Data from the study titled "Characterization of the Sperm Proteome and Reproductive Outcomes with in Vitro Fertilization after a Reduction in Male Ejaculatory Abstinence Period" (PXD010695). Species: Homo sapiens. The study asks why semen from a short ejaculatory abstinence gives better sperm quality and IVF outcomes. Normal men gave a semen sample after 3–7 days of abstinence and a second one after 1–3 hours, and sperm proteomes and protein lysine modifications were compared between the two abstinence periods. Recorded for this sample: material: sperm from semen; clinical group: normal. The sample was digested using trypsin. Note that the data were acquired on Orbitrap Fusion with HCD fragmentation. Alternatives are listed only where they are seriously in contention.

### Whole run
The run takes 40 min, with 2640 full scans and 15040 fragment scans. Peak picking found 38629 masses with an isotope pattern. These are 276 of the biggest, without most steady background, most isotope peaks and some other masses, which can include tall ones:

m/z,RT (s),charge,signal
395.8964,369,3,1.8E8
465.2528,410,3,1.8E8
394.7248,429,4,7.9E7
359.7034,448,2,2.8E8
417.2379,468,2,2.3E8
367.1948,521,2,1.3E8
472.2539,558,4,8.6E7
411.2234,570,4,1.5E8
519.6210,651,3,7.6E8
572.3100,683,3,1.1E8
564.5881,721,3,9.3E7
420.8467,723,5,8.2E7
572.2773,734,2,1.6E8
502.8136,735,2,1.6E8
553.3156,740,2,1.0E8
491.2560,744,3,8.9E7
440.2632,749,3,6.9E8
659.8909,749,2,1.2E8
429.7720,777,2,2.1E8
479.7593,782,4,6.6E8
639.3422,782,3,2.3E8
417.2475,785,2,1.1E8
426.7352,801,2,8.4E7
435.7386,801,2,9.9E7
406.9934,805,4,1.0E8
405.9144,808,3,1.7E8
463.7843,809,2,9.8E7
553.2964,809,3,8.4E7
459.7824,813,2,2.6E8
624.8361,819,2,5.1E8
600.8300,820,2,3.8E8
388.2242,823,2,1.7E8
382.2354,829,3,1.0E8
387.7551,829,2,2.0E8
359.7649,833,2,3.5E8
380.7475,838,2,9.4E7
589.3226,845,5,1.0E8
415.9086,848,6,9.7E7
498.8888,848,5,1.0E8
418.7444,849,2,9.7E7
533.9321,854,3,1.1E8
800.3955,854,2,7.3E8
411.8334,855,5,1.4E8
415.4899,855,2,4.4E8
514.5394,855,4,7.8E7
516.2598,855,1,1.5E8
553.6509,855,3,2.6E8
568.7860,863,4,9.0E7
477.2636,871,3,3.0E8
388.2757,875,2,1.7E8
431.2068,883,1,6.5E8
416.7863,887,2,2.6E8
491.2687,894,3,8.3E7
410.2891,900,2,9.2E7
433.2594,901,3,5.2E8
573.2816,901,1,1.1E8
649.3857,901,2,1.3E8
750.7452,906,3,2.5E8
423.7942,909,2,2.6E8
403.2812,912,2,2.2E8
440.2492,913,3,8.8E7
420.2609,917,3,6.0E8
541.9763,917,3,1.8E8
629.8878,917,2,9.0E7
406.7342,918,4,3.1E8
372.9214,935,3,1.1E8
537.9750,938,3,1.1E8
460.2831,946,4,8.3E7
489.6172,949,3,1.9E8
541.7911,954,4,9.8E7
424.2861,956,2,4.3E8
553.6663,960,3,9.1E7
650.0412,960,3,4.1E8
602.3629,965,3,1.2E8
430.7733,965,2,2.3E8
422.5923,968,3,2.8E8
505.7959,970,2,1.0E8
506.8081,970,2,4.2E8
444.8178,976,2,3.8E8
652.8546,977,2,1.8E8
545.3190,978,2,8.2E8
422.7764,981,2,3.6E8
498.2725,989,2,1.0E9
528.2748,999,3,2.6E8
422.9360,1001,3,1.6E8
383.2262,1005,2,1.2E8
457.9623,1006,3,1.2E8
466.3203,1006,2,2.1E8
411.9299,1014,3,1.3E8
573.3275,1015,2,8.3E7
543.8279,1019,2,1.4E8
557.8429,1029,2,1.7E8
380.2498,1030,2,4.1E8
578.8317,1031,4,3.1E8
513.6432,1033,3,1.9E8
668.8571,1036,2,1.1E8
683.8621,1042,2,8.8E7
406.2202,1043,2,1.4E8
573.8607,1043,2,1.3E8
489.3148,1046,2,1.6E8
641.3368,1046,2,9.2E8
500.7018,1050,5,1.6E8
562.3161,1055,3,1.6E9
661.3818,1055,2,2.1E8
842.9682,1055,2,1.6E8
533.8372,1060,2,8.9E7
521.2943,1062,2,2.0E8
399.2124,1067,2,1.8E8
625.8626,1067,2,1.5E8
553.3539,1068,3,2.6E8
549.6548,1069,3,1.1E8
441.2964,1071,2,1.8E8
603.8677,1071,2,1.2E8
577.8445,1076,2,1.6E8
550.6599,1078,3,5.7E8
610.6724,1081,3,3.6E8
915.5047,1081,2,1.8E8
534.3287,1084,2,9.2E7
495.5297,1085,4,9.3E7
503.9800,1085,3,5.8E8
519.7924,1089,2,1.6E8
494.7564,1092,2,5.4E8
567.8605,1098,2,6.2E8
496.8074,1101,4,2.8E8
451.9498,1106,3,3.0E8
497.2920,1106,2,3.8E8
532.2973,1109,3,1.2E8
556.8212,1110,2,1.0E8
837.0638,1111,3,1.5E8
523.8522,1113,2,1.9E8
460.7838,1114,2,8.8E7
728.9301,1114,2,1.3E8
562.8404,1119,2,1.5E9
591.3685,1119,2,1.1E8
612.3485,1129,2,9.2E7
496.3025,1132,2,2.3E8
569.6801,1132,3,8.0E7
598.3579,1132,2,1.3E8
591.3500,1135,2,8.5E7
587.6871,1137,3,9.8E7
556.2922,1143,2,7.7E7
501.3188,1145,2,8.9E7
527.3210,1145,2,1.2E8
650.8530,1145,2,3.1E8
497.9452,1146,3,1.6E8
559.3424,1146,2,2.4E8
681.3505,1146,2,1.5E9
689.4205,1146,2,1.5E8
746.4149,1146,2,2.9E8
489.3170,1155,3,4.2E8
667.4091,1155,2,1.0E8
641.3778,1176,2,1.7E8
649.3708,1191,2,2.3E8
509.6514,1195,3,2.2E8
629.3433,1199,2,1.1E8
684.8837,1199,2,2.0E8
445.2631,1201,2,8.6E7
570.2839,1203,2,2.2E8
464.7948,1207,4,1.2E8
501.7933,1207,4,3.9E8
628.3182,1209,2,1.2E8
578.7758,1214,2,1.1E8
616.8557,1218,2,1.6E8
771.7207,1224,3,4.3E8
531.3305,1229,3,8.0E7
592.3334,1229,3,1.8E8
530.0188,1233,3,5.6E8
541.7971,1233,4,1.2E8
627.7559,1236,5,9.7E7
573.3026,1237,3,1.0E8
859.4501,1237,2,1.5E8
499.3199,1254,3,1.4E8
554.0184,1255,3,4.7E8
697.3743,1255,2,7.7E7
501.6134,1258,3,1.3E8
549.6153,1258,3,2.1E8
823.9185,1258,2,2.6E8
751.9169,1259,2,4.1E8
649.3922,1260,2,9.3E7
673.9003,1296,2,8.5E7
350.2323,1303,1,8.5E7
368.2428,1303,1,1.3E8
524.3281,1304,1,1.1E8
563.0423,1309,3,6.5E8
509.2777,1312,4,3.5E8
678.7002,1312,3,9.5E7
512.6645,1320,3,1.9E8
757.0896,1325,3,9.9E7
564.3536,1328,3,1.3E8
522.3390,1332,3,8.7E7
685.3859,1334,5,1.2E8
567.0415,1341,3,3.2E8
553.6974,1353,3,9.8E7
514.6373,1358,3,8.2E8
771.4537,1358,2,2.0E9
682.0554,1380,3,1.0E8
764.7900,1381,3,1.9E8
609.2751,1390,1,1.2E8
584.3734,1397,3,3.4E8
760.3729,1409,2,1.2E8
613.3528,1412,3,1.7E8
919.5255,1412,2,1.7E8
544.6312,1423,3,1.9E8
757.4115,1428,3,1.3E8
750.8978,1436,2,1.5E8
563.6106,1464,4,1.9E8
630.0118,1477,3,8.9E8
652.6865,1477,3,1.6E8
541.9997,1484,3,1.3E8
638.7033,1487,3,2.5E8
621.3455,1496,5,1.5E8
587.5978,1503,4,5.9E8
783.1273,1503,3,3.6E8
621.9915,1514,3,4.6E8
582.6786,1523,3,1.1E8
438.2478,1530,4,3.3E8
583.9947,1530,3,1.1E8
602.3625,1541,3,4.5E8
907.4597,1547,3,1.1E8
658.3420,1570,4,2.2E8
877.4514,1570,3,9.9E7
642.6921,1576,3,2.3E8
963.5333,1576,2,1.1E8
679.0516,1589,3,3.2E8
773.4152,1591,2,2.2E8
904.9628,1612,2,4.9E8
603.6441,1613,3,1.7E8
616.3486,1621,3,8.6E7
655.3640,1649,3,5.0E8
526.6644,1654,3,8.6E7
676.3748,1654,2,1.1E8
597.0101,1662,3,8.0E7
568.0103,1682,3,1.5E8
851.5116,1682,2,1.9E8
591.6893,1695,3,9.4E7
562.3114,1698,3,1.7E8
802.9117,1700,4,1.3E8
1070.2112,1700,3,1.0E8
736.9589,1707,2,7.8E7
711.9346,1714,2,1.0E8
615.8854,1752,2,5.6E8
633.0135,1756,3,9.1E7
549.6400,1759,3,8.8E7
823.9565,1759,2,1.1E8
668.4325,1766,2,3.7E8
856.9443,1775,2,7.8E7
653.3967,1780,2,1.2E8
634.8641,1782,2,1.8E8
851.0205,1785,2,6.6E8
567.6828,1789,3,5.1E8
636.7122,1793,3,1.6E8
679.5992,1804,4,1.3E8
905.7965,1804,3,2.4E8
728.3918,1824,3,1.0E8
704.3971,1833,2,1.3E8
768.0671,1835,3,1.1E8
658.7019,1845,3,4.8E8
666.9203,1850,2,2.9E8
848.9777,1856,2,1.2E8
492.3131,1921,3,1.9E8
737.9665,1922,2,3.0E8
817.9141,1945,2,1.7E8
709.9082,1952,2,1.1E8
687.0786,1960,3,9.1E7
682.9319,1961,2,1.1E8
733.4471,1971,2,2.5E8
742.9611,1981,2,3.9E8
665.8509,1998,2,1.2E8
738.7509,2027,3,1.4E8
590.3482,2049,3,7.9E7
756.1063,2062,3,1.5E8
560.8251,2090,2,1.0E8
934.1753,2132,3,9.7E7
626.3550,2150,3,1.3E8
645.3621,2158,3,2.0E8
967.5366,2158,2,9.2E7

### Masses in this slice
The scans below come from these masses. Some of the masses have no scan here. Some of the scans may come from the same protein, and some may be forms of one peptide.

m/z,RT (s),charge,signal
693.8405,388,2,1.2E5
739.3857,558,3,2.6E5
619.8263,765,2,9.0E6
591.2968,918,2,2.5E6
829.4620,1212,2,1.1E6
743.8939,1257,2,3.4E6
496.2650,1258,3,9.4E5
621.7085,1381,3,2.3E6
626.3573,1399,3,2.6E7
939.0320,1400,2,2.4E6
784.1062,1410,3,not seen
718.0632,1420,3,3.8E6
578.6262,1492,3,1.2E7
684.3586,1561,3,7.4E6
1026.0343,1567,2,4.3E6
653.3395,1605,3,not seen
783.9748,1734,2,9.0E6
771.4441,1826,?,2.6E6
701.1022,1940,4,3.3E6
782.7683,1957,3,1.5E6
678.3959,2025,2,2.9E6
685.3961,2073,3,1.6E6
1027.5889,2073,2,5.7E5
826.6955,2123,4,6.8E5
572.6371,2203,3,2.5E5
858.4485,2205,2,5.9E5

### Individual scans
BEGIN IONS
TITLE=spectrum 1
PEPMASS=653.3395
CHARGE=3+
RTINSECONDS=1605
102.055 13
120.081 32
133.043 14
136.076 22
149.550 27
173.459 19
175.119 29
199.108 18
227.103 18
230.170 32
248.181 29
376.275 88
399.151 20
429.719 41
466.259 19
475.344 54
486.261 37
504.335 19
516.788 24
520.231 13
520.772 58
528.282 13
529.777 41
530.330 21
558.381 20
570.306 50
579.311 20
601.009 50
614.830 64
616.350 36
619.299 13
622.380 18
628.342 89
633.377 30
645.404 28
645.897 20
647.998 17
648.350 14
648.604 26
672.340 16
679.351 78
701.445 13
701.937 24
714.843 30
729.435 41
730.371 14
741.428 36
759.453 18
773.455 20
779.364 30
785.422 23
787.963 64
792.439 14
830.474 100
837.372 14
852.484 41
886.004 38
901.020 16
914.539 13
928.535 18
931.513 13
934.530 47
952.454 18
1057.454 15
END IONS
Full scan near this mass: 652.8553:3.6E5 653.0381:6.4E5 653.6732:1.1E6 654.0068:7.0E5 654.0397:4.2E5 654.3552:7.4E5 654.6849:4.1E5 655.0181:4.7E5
Top candidate: (tmt)-RELYSQC(cam)FDELIR
Certainty: uncertain
Other contenders: -
Protein: Axonemal dynein light intermediate polypeptide 1 (DNALI1, O14645), if the peptide is right
Annotation: E immonium 102.055; F immonium 120.081; C(cam) immonium 133.043; Y immonium 136.076; y1 175.119; tag ion 230.170; y4 530.330; b9^2+ 714.843; b4-18 773.455; b10^2+ 779.364; y7 952.454

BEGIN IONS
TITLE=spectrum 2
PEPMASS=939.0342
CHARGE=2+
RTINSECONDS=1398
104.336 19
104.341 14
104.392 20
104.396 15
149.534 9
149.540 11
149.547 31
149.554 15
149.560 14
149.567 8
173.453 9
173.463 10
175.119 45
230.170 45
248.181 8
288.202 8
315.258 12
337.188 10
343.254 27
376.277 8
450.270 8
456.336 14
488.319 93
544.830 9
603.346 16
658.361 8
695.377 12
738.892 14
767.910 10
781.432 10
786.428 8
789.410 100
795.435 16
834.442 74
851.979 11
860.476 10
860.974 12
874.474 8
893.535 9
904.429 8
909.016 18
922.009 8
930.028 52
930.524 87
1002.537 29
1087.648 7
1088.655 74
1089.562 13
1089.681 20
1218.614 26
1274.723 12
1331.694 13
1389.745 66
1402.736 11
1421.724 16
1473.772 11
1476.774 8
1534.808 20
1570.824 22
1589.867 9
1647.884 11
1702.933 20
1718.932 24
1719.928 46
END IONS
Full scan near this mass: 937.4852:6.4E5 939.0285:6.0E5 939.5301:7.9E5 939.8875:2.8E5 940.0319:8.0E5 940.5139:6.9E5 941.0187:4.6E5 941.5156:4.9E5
Top candidate: (tmt)-LLC(cam)K(tmt)DGEDSIIR
Certainty: secure
Other contenders: -
Protein: Isoform 2 of Beta-defensin 119 (DEFB119, Q8N690-2)
Annotation: y1 175.119; tag ion 230.170; y2 288.202; a1 315.258; b1 343.254; b2 456.336; y4 488.319; y5 603.346; b8^2+ 695.377; b9^2+ 738.892; y11^2+ 767.910; b10-18^2+ 786.428; y7 789.410; b10^2+ 795.435; b11^2+ 851.979; y8 904.429; prec-18^2+ 930.028; prec-17^2+ 930.524; b5 1088.655; b7 1274.723; b8 1389.745; y10 1421.724; b9 1476.774; y11 1534.808; b10 1589.867; b11 1702.933

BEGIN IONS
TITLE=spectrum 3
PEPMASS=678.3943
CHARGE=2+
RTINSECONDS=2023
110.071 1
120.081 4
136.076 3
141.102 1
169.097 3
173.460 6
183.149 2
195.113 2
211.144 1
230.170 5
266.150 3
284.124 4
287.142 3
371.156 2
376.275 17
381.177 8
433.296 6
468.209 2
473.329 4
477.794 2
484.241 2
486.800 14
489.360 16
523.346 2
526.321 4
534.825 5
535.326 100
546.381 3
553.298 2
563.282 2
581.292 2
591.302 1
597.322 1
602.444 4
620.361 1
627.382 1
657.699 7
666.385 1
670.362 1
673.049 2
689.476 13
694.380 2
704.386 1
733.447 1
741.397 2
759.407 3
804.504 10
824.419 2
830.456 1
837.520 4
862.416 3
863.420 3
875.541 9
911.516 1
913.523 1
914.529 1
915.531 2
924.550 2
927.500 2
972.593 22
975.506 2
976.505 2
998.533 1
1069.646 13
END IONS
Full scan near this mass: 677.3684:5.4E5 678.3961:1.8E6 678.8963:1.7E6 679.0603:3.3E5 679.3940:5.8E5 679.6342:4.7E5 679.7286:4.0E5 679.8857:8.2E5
Top candidate: (ac)-MIPPADSLLK(tmt)
Certainty: secure
Other contenders: -
Protein: Axonemal dynein light intermediate polypeptide 1 (DNALI1, O14645)
Annotation: PA-28 internal 141.102; PA internal 169.097; IP-28 internal 183.149; PP internal 195.113; IP internal 211.144; tag ion 230.170; PPA internal 266.150; PAD internal 284.124; b2 287.142; PADS internal 371.156; y1 376.275; PPAD internal 381.177; PPADS internal 468.209; y7-18^2+ 477.794; PADSL internal 484.241; y7^2+ 486.800; y2 489.360; y8-18^2+ 526.321; y8^2+ 535.326; PPADSL internal 581.292; PADSLL internal 597.322; y3 602.444; y4 689.476; y5 804.504; y6 875.541; y7 972.593; y8 1069.646

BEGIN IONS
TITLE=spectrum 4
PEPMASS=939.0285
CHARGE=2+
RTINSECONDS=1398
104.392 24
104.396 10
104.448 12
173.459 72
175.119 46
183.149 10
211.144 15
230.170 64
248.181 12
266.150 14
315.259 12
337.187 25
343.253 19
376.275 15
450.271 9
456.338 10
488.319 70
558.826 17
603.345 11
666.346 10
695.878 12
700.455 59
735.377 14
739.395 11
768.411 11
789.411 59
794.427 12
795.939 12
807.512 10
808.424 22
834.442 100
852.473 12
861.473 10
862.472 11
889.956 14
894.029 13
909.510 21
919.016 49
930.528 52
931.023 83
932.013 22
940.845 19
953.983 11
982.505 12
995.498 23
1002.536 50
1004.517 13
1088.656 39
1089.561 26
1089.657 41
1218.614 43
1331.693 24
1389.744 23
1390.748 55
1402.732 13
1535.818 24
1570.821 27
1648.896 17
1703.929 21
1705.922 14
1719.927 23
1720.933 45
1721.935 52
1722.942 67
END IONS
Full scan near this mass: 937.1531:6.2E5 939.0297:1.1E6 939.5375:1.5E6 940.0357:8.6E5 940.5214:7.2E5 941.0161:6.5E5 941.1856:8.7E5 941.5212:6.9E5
The same precursor as scan 2 and at about the same time. Recurring here: that scan's b1, b2, b5, b8, y1, y4, y5 and y7.
Top candidate: (tmt)-LLC(cam)K(tmt)DGEDSIIR
Certainty: secure
Other contenders: -
Protein: Isoform 2 of Beta-defensin 119 (DEFB119, Q8N690-2)
Annotation: y1 175.119; tag ion 230.170; a1 315.259; b1 343.253; b2 456.338; y4 488.319; y5 603.345; y7 789.411; b5 1088.656; b5 M+1 1089.657; b8 1389.744

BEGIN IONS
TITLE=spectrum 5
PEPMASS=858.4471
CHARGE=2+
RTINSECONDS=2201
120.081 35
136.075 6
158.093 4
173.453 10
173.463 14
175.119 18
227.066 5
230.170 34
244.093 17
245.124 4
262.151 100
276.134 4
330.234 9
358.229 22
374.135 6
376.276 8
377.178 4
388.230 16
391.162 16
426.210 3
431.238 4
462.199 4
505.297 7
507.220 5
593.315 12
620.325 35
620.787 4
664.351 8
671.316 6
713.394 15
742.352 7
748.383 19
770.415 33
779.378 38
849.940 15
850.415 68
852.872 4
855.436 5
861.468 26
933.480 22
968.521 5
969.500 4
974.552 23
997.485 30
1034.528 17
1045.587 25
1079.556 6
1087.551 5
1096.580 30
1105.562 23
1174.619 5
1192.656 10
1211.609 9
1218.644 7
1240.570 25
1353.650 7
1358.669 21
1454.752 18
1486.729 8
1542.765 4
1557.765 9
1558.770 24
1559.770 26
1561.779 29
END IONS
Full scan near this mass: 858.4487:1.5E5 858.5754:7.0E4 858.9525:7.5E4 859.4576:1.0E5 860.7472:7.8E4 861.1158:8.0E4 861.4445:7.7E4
Top candidate: (tmt)-QFDQLLAFFDSR
Certainty: probable
Other contenders: -
Protein: RING finger protein 17 (RNF17, Q9BXT8)
Annotation: F immonium 120.081; y1-17 158.093; y1 175.119; tag ion 230.170; DQ internal 244.093; y2-17 245.124; y2 262.151; a1 330.234; b1 358.229; y3 377.178; FDQ internal 391.162; b2 505.297; y4-17 507.220; b3 620.325; y5 671.316; y6 742.352; b4 748.383; prec-17^2+ 849.940; y7 855.436; b5 861.468; y8 968.521; b6 974.552; b7 1045.587; y9-17 1079.556; y9 1096.580; b8 1192.656; y10 1211.609; y11 1358.669; b10 1454.752

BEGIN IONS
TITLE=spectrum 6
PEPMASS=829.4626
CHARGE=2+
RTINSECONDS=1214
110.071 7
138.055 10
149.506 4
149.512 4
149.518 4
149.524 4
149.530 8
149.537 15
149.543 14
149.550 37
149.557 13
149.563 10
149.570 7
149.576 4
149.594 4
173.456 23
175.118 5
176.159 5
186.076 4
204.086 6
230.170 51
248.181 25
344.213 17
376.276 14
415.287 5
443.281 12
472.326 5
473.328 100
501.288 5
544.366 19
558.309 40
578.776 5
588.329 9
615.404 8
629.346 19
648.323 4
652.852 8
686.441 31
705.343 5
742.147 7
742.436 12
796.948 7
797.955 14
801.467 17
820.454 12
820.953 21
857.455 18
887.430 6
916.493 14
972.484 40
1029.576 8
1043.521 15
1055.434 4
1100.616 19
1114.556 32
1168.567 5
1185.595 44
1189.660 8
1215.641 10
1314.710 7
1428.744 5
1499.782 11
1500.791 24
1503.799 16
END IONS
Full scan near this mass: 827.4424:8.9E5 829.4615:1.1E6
Top candidate: (tmt)-NVDAIDDAAAPK(tmt)
Certainty: secure
Other contenders: -
Protein: PDZ domain-containing protein 8 (PDZD8, Q8NEN9)
Annotation: tag ion 230.170; b1 344.213; y1 376.276; a2 415.287; b2 443.281; y2 473.328; y3 544.366; b3 558.309; y4 615.404; b4 629.346; y5 686.441; b5 742.436; y6 801.467; prec-18^2+ 820.454; prec-17^2+ 820.953; b6 857.455; y7 916.493; b7 972.484; y8 1029.576; b8 1043.521; y9 1100.616; b9 1114.556; b10-17 1168.567; b10 1185.595; y10 1215.641; y11 1314.710

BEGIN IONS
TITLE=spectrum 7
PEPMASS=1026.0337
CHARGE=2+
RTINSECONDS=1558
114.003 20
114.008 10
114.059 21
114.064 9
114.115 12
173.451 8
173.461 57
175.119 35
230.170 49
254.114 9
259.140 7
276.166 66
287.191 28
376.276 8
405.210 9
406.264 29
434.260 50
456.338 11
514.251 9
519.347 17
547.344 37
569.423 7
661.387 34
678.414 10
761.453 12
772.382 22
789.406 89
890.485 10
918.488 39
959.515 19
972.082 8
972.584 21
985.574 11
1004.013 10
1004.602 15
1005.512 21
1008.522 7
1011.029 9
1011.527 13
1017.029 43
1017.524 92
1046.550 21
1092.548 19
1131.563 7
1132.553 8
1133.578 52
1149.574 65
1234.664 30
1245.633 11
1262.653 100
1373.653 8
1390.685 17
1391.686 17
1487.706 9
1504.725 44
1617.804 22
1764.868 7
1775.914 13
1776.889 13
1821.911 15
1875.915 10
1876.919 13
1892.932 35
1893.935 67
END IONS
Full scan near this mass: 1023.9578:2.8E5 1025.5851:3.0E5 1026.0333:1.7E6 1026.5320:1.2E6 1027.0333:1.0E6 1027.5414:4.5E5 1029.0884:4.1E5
Top candidate: (tmt)-GFLNQESSGIPSSLETR
Certainty: secure
Other contenders: -
Protein: Polyunsaturated fatty acid lipoxygenase ALOX15B (ALOX15B, O15296)
Annotation: y1 175.119; tag ion 230.170; y2-17 259.140; y2 276.166; b1 287.191; y3 405.210; a2 406.264; b2 434.260; PSSLE internal 514.251; a3 519.347; b3 547.344; b4 661.387; y7-17 772.382; y7 789.406; b6 918.488; y9 959.515; b7 1005.512; prec-18^2+ 1017.029; prec-17^2+ 1017.524; y10 1046.550; b8 1092.548; b9-18 1131.563; b9-17 1132.553; y11 1133.578; b9 1149.574; a10 1234.664; b10-17 1245.633; b10 1262.653; y13-17 1373.653; y13 1390.685; y13 M+1 1391.686; y14-17 1487.706; y14 1504.725; y15 1617.804; y16 1764.868; b15 1775.914

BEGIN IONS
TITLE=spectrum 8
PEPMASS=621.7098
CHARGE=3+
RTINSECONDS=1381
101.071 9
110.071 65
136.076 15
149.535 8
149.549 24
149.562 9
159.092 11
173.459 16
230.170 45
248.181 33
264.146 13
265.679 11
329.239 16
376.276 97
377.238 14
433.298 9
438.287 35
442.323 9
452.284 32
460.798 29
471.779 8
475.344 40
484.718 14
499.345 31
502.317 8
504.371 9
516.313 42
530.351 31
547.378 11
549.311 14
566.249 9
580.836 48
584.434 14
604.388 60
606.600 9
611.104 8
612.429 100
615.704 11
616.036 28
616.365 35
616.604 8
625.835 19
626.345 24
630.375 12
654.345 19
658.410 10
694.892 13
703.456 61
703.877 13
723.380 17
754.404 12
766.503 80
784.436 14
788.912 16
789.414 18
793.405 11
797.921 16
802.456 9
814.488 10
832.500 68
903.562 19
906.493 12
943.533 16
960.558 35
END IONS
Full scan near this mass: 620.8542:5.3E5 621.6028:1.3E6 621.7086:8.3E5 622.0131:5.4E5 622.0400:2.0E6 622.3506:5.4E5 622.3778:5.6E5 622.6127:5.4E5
Top candidate: (tmt)-VIGLPGHQEVEVK(tmt)
Certainty: secure
Other contenders: -
Protein: RING finger protein 17 (RNF17, Q9BXT8)
Annotation: Q immonium 101.071; H immonium 110.071; tag ion 230.170; b1 329.239; y1 376.276; b2 442.323; b7^2+ 452.284; y6-18^2+ 471.779; y2 475.344; b3 499.345; b8^2+ 516.313; y7^2+ 549.311; b9^2+ 580.836; a4 584.434; y3 604.388; b4 612.429; prec-18^3+ 615.704; prec-17^3+ 616.036; prec-17^3+ M+1 616.365; y9^2+ 626.345; b10^2+ 630.375; b11^2+ 694.892; y4 703.456; b6 766.503; y5-18 814.488; y5 832.500; b7 903.562; y6-17 943.533; y6 960.558

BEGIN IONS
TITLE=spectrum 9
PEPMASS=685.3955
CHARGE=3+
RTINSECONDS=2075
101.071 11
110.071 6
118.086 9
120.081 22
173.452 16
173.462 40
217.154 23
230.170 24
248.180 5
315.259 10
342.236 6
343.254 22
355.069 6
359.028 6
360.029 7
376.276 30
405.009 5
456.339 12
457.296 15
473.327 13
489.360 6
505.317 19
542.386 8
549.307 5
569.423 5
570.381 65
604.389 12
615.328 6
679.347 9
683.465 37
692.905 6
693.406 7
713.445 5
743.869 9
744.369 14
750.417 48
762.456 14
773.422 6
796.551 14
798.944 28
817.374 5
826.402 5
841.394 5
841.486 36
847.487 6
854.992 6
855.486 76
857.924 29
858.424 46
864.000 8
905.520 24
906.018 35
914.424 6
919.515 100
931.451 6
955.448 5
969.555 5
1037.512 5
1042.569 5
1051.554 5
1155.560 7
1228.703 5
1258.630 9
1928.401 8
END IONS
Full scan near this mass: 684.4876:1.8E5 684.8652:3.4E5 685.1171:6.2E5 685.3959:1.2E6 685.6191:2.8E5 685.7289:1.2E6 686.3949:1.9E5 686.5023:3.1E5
Top candidate: (tmt)-INIILSETDRDPLQVV
Certainty: secure
Other contenders: -
Protein: NIF3-like protein 1 (NIF3L1, Q9GZT8)
Annotation: Q immonium 101.071; y1 118.086; y2 217.154; tag ion 230.170; a1 315.259; b1 343.254; b2 457.296; a3 542.386; b3 570.381; b4 683.465; b10^2+ 692.905; b10^2+ M+1 693.406; b11^2+ 750.417; b5 796.551; b12^2+ 798.944; b13^2+ 855.486; b14^2+ 919.515; b9 1228.703; y11 1258.630

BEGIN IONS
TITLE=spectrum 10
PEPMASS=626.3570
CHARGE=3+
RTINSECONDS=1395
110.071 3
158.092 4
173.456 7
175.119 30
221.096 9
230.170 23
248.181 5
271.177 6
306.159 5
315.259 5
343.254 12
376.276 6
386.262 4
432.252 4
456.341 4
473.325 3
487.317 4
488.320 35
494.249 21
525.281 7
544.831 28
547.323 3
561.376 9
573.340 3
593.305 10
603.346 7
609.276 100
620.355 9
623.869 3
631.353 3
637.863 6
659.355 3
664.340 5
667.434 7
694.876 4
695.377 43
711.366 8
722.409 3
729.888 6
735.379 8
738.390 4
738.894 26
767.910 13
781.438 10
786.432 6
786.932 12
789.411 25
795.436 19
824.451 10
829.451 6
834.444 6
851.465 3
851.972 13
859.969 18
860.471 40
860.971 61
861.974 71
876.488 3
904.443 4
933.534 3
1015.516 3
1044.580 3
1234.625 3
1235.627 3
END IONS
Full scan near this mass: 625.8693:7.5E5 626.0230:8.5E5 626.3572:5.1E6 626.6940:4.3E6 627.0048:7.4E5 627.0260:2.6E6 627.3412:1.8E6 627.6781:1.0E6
Same neutral mass as scan 2, in a different charge state and at about the same time. Recurring here: that scan's b10^2+, b11^2+, y1, y4, y5, y7, y8 and y11^2+.
Top candidate: (tmt)-LLC(cam)K(tmt)DGEDSIIR
Certainty: secure
Other contenders: -
Protein: Isoform 2 of Beta-defensin 119 (DEFB119, Q8N690-2)
Annotation: y1-17 158.092; y1 175.119; tag ion 230.170; y2-17 271.177; a1 315.259; b1 343.254; b2 456.341; b4^2+ 487.317; y4 488.320; b5^2+ 544.831; b6^2+ 573.340; y5 603.346; prec-18^3+ 620.355; y9^2+ 631.353; b7^2+ 637.863; K(tmt)DGE internal 659.355; b8^2+ 695.377; y10^2+ 711.366; b9-18^2+ 729.888; b9^2+ 738.894; y11^2+ 767.910; b10-18^2+ 786.432; y7 789.411; b10^2+ 795.436; b11^2+ 851.972; y8 904.443

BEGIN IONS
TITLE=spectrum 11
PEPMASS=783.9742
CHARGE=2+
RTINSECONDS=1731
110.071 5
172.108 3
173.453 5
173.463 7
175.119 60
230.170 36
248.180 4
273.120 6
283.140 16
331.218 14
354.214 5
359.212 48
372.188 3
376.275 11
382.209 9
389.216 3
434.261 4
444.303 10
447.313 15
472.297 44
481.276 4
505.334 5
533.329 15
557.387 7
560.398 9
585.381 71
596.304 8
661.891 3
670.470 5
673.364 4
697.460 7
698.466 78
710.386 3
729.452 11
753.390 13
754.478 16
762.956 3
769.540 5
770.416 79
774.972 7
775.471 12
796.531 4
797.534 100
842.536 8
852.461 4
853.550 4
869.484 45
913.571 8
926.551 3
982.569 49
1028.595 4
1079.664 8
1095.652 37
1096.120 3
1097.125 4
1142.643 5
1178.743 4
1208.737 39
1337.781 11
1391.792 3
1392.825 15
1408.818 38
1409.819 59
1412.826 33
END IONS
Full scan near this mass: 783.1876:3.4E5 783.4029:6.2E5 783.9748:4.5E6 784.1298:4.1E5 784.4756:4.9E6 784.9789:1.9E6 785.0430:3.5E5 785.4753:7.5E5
Top candidate: (tmt)-ELLIVPGQVVDR
Certainty: secure
Other contenders: -
Protein: Polyunsaturated fatty acid lipoxygenase ALOX15B (ALOX15B, O15296)
Annotation: y1 175.119; tag ion 230.170; y2-17 273.120; PGQ internal 283.140; a1 331.218; b1 359.212; y3-17 372.188; VPGQ internal 382.209; y3 389.216; a2 444.303; b2 472.297; PGQVV internal 481.276; a3 557.387; b3 585.381; PGQVVD internal 596.304; a4 670.470; y6 673.364; b4 698.466; y7-17 753.390; a5 769.540; y7 770.416; prec-18^2+ 774.972; prec-18^2+ M+1 775.471; b5 797.534; y8-17 852.461; y8 869.484; y9 982.569; b8 1079.664; y10 1095.652; b9 1178.743; y11 1208.737; b11 1392.825
Probable co-eluting peptide: (tmt)-FGVPVIADGGIQNVGHIAK(tmt) (3+, m/z 784.13): y1 376.275; b2 434.261; y2 447.313; b3 533.329; y3 560.398; y4 697.460; b5 729.452; y5 754.478; b6 842.536; y6 853.550; b7 913.571; b8 1028.595; b10 1142.643

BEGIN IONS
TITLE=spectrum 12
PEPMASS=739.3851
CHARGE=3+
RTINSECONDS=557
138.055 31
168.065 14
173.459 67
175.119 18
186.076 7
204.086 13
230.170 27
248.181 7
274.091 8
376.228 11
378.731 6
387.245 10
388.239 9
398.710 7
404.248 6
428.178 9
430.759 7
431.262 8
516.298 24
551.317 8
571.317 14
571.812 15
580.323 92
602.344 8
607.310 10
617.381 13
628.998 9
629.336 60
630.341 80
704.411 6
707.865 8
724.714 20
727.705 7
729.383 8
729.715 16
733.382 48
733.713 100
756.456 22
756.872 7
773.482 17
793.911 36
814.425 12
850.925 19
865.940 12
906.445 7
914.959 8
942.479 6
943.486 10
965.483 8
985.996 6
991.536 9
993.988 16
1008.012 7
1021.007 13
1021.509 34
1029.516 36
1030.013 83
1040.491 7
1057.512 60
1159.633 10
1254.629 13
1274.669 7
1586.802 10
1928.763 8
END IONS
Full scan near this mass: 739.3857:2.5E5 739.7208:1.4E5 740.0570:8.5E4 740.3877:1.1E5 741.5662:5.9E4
Top candidate: no peptide assigned

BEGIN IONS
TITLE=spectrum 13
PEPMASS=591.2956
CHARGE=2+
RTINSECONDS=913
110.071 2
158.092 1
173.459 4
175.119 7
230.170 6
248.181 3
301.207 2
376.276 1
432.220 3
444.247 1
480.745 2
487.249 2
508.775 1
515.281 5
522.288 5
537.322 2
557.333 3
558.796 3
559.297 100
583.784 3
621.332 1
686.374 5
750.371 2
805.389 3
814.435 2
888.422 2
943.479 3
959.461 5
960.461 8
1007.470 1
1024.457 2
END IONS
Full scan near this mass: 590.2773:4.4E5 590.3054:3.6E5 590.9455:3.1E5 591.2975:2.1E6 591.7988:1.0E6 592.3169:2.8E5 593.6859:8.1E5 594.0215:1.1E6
Top candidate: (tmt)-M(ox)MLEQER
Certainty: probable
Other contenders: -
Protein: Kinesin-1 heavy chain (KIF5B, P33176)
Annotation: y1-17 158.092; y1 175.119; tag ion 230.170; y3 432.220; b2-64 444.247; b3-64 557.333; prec-64^2+ 559.297; b3 621.332; b4-64 686.374; b4 750.371; y6 805.389; b5-64 814.435; b6-64 943.479; b6 1007.470

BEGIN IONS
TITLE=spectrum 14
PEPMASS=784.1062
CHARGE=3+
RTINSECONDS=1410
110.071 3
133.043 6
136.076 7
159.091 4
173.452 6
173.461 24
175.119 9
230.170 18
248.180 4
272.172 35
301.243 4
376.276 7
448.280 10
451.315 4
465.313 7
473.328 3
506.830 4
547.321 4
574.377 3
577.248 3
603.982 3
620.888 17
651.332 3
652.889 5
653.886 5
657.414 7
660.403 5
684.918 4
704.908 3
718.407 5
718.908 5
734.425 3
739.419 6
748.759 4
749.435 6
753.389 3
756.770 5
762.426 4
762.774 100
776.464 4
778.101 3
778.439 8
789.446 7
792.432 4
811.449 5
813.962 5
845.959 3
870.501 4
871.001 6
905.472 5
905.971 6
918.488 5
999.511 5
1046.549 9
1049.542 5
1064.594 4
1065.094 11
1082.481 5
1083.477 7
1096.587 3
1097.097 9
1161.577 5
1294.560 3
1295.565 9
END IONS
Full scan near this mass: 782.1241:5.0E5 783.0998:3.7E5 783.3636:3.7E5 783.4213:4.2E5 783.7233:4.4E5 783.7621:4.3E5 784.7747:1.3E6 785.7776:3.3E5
Top candidate: (tmt)-LK(tmt)TQM(ox)LDQEELLASTR
Certainty: probable
Other contenders: -
Protein: Kinesin-1 heavy chain (KIF5B, P33176)
Annotation: y1 175.119; tag ion 230.170; b4^2+ 465.313; y5 547.321; b7^2+ 652.889; y6 660.403; prec-64^3+ 762.774; prec-18^3+ 778.101; prec-17^3+ 778.439; y7 789.446; b10^2+ 845.959; y8 918.488; y9 1046.549; y10 1161.577

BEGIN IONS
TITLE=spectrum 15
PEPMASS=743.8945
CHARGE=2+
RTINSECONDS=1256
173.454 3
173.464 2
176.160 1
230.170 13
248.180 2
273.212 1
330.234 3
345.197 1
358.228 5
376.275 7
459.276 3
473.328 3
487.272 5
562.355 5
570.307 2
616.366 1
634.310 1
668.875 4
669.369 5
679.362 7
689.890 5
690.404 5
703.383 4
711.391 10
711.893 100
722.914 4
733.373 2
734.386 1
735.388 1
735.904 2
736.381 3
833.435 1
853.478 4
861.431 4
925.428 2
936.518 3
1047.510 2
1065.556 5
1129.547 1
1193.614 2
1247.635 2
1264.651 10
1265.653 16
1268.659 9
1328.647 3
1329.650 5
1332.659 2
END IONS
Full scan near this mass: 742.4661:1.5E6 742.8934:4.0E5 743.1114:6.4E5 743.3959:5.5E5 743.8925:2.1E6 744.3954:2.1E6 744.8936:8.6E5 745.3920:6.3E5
Top candidate: (tmt)-QEM(ox)YQWK(tmt)
Certainty: probable
Other contenders: -
Protein: Polyunsaturated fatty acid lipoxygenase ALOX15B (ALOX15B, O15296)
Annotation: tag ion 230.170; a1 330.234; b1 358.228; y1 376.275; a2 459.276; b2 487.272; y2 562.355; b3-64 570.307; b3 634.310; prec-64^2+ 711.893; b4-64 733.373; y4 853.478; b5-64 861.431; b5 925.428; y5-64 936.518; b6-64 1047.510; y6-64 1065.556; y6 1129.547

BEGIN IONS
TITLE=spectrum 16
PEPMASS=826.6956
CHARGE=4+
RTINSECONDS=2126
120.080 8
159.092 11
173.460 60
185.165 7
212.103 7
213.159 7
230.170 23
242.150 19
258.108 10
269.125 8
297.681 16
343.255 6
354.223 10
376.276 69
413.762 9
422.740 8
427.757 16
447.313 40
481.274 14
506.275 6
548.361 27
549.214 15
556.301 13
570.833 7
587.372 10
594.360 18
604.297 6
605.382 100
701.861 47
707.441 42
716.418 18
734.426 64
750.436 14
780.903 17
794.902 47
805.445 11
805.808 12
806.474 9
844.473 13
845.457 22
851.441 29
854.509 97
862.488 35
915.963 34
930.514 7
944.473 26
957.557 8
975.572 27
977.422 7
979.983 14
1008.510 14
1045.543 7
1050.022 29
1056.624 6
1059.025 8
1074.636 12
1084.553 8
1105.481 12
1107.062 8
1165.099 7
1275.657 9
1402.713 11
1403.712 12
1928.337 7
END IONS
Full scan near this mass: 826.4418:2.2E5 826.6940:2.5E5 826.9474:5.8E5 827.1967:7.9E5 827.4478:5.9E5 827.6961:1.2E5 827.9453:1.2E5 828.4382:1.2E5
Top candidate: (tmt)-GGHLLFPC(cam)YQWLEGAGTLVLQEGTAK(tmt)
Certainty: secure
Other contenders: -
Protein: Polyunsaturated fatty acid lipoxygenase ALOX15B (ALOX15B, O15296)
Annotation: F immonium 120.080; W immonium 159.092; LV-28 internal 185.165; LV internal 213.159; tag ion 230.170; LQ internal 242.150; QE internal 258.108; b4^2+ 297.681; b5^2+ 354.223; y1 376.276; y6-18^2+ 422.740; b6^2+ 427.757; y2 447.313; b3 481.274; y3 548.361; PC(cam)YQ internal 549.214; b8^2+ 556.301; y4-18 587.372; b4 594.360; y4 605.382; b10^2+ 701.861; b5 707.441; y5-18 716.418; y5 734.426; b11^2+ 794.902; y6-18 844.473; y6-17 845.457; b12^2+ 851.441; b6 854.509; y6 862.488; b13^2+ 915.963; b14^2+ 944.473; y7-18 957.557; y7 975.572; b16^2+ 1008.510; b17-18^2+ 1050.022; y8-18 1056.624; b17^2+ 1059.025; y8 1074.636; b18-17^2+ 1107.062; b19^2+ 1165.099; b10 1402.713; b10 M+1 1403.712

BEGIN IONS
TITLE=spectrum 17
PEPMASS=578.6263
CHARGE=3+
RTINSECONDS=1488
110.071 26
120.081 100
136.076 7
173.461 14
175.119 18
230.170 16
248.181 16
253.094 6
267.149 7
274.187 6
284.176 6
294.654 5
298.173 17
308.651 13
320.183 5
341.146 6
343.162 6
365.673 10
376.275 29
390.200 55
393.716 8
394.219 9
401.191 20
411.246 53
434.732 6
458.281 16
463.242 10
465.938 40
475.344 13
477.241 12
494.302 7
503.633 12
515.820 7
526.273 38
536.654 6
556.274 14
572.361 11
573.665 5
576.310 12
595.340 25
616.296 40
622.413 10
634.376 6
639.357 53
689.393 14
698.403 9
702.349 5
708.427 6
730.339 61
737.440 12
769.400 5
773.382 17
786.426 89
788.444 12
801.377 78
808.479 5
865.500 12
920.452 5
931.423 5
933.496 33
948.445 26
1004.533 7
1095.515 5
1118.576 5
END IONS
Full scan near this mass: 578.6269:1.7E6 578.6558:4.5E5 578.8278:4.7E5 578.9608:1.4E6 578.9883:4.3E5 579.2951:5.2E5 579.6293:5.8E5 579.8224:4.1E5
Top candidate: (tmt)-C(cam)PENAFFLDHVR
Certainty: secure
Other contenders: -
Protein: Unconventional myosin-Ic (MYO1C, O00159)
Annotation: H immonium 110.071; F immonium 120.081; y1 175.119; tag ion 230.170; DH internal 253.094; y2 274.187; y5^2+ 320.183; PEN internal 341.146; b1 390.200; y6^2+ 393.716; y3-17 394.219; y3 411.246; y4 526.273; b3 616.296; y5 639.357; a4 702.349; b4 730.339; y6-17 769.400; a5 773.382; y6 786.426; b5 801.377; a6 920.452; b6-17 931.423; y7 933.496; b6 948.445; y8 1004.533; b7 1095.515; y9 1118.576

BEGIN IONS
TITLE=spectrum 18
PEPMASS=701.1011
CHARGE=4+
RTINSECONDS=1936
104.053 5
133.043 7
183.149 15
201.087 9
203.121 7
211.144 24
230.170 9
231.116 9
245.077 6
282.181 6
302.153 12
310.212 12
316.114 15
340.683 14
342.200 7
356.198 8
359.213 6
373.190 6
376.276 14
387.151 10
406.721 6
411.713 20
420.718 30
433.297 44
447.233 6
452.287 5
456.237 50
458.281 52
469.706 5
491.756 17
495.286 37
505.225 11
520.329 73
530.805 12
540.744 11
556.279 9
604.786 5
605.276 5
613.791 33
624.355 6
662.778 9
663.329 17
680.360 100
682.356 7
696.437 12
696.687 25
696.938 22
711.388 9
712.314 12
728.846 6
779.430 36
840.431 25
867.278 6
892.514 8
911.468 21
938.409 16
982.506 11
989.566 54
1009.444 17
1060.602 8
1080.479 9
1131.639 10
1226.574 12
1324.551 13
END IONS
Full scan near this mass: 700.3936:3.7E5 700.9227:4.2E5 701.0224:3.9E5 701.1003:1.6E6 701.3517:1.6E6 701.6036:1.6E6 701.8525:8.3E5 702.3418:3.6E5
Top candidate: unknown

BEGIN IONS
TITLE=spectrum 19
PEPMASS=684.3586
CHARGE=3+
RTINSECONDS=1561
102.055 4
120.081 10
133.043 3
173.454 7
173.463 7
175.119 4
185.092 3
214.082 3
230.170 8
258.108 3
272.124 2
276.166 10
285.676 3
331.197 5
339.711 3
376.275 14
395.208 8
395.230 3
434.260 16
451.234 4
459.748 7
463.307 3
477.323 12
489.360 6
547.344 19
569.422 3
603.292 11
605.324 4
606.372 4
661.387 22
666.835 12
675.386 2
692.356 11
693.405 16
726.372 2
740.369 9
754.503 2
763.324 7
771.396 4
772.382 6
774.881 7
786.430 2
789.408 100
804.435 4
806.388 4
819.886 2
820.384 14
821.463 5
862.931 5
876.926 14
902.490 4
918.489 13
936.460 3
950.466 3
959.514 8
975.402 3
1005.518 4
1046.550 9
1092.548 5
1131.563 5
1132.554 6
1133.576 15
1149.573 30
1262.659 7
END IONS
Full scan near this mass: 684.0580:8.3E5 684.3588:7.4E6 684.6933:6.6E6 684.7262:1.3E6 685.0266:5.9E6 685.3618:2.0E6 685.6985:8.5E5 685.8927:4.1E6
Same neutral mass as scan 7, in a different charge state and at about the same time. Recurring here: that scan's b9, b10, y1, y2, y7, y9, y10 and y11.
Top candidate: (tmt)-GFLNQESSGIPSSLETR
Certainty: secure
Other contenders: -
Protein: Polyunsaturated fatty acid lipoxygenase ALOX15B (ALOX15B, O15296)
Annotation: E immonium 102.055; F immonium 120.081; y1 175.119; PS internal 185.092; tag ion 230.170; QE internal 258.108; PSS internal 272.124; y2 276.166; y7^2+ 395.208; b2 434.260; b3 547.344; y5 605.324; b4 661.387; y6 692.356; y7-18 771.396; y7-17 772.382; y7 789.408; y8 902.490; b6 918.489; y9 959.514; b7 1005.518; y10 1046.550; b8 1092.548; b9-18 1131.563; b9-17 1132.554; y11 1133.576; b9 1149.573; b10 1262.659

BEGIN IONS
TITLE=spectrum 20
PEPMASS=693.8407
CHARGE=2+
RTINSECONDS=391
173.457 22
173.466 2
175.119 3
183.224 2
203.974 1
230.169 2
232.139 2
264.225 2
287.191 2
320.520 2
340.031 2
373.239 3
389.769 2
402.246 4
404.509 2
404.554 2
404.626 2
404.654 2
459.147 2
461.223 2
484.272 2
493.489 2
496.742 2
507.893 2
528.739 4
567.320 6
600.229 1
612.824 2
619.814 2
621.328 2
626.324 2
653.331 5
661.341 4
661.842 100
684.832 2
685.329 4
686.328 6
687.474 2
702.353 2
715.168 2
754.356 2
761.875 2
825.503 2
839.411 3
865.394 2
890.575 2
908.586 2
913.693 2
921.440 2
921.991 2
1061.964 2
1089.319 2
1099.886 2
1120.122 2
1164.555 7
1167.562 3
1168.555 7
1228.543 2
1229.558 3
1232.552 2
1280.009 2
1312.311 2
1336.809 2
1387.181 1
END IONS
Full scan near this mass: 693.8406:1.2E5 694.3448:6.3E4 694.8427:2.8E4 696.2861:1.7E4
Top candidate: unidentified

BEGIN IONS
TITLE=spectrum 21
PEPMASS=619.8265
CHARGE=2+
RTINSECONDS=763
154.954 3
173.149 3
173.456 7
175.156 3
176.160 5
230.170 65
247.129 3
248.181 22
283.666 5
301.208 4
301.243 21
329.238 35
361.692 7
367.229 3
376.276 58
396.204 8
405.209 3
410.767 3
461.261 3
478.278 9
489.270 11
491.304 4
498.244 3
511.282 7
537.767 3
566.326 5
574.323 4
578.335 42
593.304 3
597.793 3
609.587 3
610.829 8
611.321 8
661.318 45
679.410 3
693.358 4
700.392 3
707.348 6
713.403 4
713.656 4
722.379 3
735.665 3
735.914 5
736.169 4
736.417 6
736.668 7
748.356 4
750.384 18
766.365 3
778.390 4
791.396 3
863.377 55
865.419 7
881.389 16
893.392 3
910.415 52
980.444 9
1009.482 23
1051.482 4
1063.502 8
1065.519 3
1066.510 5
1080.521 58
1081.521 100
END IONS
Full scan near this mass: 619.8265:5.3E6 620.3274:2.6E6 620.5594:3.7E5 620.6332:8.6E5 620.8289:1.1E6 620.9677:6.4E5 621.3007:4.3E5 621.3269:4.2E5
Top candidate: (tmt)-VC(cam)GDSDK(tmt)
Certainty: secure
Other contenders: -
Protein: T-complex protein 1 subunit zeta (CCT6A, P40227)
Annotation: tag ion 230.170; a1 301.243; b1 329.238; y1 376.276; b2 489.270; y2 491.304; y3 578.335; b4 661.318; y4 693.358; b5 748.356; y5 750.384; b6 863.377; y6-17 893.392; y6 910.415

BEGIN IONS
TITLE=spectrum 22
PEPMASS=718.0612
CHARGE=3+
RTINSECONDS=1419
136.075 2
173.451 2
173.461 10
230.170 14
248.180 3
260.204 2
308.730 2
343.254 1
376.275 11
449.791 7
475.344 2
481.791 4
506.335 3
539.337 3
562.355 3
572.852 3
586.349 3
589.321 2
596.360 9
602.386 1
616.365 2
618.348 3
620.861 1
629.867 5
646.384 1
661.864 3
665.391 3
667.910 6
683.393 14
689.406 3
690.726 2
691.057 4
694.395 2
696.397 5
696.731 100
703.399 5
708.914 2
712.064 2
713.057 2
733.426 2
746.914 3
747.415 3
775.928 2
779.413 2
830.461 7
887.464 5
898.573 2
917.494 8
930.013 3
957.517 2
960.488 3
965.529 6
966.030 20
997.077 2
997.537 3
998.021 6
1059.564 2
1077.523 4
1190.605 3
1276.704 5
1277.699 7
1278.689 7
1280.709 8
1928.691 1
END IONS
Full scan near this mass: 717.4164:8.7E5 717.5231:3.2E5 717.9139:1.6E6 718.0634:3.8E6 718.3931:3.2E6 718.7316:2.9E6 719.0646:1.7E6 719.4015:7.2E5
Top candidate: (tmt)-M(ox)K(tmt)VELC(cam)SFSGYK(tmt)
Certainty: secure
Other contenders: -
Protein: Large ribosomal subunit protein eL24 (RPL24, P83731)
Annotation: Y immonium 136.075; tag ion 230.170; y1 376.275; b4^2+ 481.791; y2 539.337; y3 596.360; b6^2+ 618.348; b7^2+ 661.864; y4 683.393; prec-64^3+ 696.731; prec-18^3+ 712.064; y5 830.461; b4-64 898.573; y6 917.494; y7 1077.523; y8 1190.605

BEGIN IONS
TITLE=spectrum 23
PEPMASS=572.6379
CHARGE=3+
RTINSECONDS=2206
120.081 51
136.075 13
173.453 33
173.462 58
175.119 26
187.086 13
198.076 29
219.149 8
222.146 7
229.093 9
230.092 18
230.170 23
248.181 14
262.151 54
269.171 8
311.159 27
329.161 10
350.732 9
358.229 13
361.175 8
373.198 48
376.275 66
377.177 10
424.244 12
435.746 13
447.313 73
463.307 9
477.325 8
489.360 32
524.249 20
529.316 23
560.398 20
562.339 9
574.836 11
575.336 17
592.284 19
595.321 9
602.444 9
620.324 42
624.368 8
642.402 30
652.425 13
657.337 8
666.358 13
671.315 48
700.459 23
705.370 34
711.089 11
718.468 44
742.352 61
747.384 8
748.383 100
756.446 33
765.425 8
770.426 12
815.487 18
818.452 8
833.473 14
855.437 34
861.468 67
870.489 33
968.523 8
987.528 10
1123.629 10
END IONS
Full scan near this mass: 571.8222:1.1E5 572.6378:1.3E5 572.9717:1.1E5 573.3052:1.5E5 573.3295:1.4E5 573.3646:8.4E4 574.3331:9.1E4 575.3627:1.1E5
Same neutral mass as scan 5, in a different charge state and at about the same time. Recurring here: that scan's b5, y1, y2, y3, y5, y6, y7 and y8.
Top candidate: (tmt)-QFDQLLAFFDSR
Certainty: secure
Other contenders: -
Protein: RING finger protein 17 (RNF17, Q9BXT8)
Annotation: F immonium 120.081; y1 175.119; tag ion 230.170; y2 262.151; b1 358.229; y3 377.177; y4 524.249; b3 620.324; y5 671.315; y6 742.352; b4 748.383; a5 833.473; y7 855.437; b5 861.468; y8 968.523

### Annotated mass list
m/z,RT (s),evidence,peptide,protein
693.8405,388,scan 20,no label,-
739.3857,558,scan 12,no label,-
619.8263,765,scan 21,(tmt)-VC(cam)GDSDK(tmt),CCT6A
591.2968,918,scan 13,(tmt)-M(ox)MLEQER,KIF5B
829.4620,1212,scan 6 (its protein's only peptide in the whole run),(tmt)-NVDAIDDAAAPK(tmt),PDZD8 (rests on one peptide)
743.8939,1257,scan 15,(tmt)-QEM(ox)YQWK(tmt),ALOX15B
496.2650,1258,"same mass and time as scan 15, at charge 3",(tmt)-QEM(ox)YQWK(tmt),ALOX15B
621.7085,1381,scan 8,(tmt)-VIGLPGHQEVEVK(tmt),RNF17
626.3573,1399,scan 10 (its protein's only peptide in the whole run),(tmt)-LLC(cam)K(tmt)DGEDSIIR,DEFB119 (rests on one peptide)
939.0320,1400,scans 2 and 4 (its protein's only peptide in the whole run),(tmt)-LLC(cam)K(tmt)DGEDSIIR,DEFB119 (rests on one peptide)
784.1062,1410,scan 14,(tmt)-LK(tmt)TQM(ox)LDQEELLASTR,KIF5B
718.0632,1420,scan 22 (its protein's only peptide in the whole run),(tmt)-M(ox)K(tmt)VELC(cam)SFSGYK(tmt),RPL24 (rests on one peptide)
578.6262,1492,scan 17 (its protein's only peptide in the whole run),(tmt)-C(cam)PENAFFLDHVR,MYO1C (rests on one peptide)
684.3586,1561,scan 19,(tmt)-GFLNQESSGIPSSLETR,ALOX15B
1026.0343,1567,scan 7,(tmt)-GFLNQESSGIPSSLETR,ALOX15B
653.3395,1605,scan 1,(tmt)-RELYSQC(cam)FDELIR (only a guess),"DNALI1, if the peptide is right"
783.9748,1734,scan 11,(tmt)-ELLIVPGQVVDR,ALOX15B
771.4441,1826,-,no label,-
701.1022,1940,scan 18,no label,-
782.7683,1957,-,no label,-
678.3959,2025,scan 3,(ac)-MIPPADSLLK(tmt),DNALI1
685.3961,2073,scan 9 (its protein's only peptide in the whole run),(tmt)-INIILSETDRDPLQVV,NIF3L1 (rests on one peptide)
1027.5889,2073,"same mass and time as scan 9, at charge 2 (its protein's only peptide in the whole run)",(tmt)-INIILSETDRDPLQVV,NIF3L1 (rests on one peptide)
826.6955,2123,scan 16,(tmt)-GGHLLFPC(cam)YQWLEGAGTLVLQEGTAK(tmt),ALOX15B
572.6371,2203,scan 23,(tmt)-QFDQLLAFFDSR,RNF17
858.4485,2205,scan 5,(tmt)-QFDQLLAFFDSR,RNF17

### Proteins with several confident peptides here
- Scans 5, 8 and 23: 2 peptides of RING finger protein 17 (RNF17, Q9BXT8). These scans cover residues 193-204 and 747-759 of its 1623 residues.
- Scans 7, 11, 15, 16 and 19: 4 peptides of Polyunsaturated fatty acid lipoxygenase ALOX15B (ALOX15B, O15296). These scans cover residues 99-124, 146-152, 418-429 and 519-535 of its 676 residues.
- Scans 13 and 14: 2 peptides of Kinesin-1 heavy chain (KIF5B, P33176). These scans cover residues 449-464 and 740-746 of its 963 residues.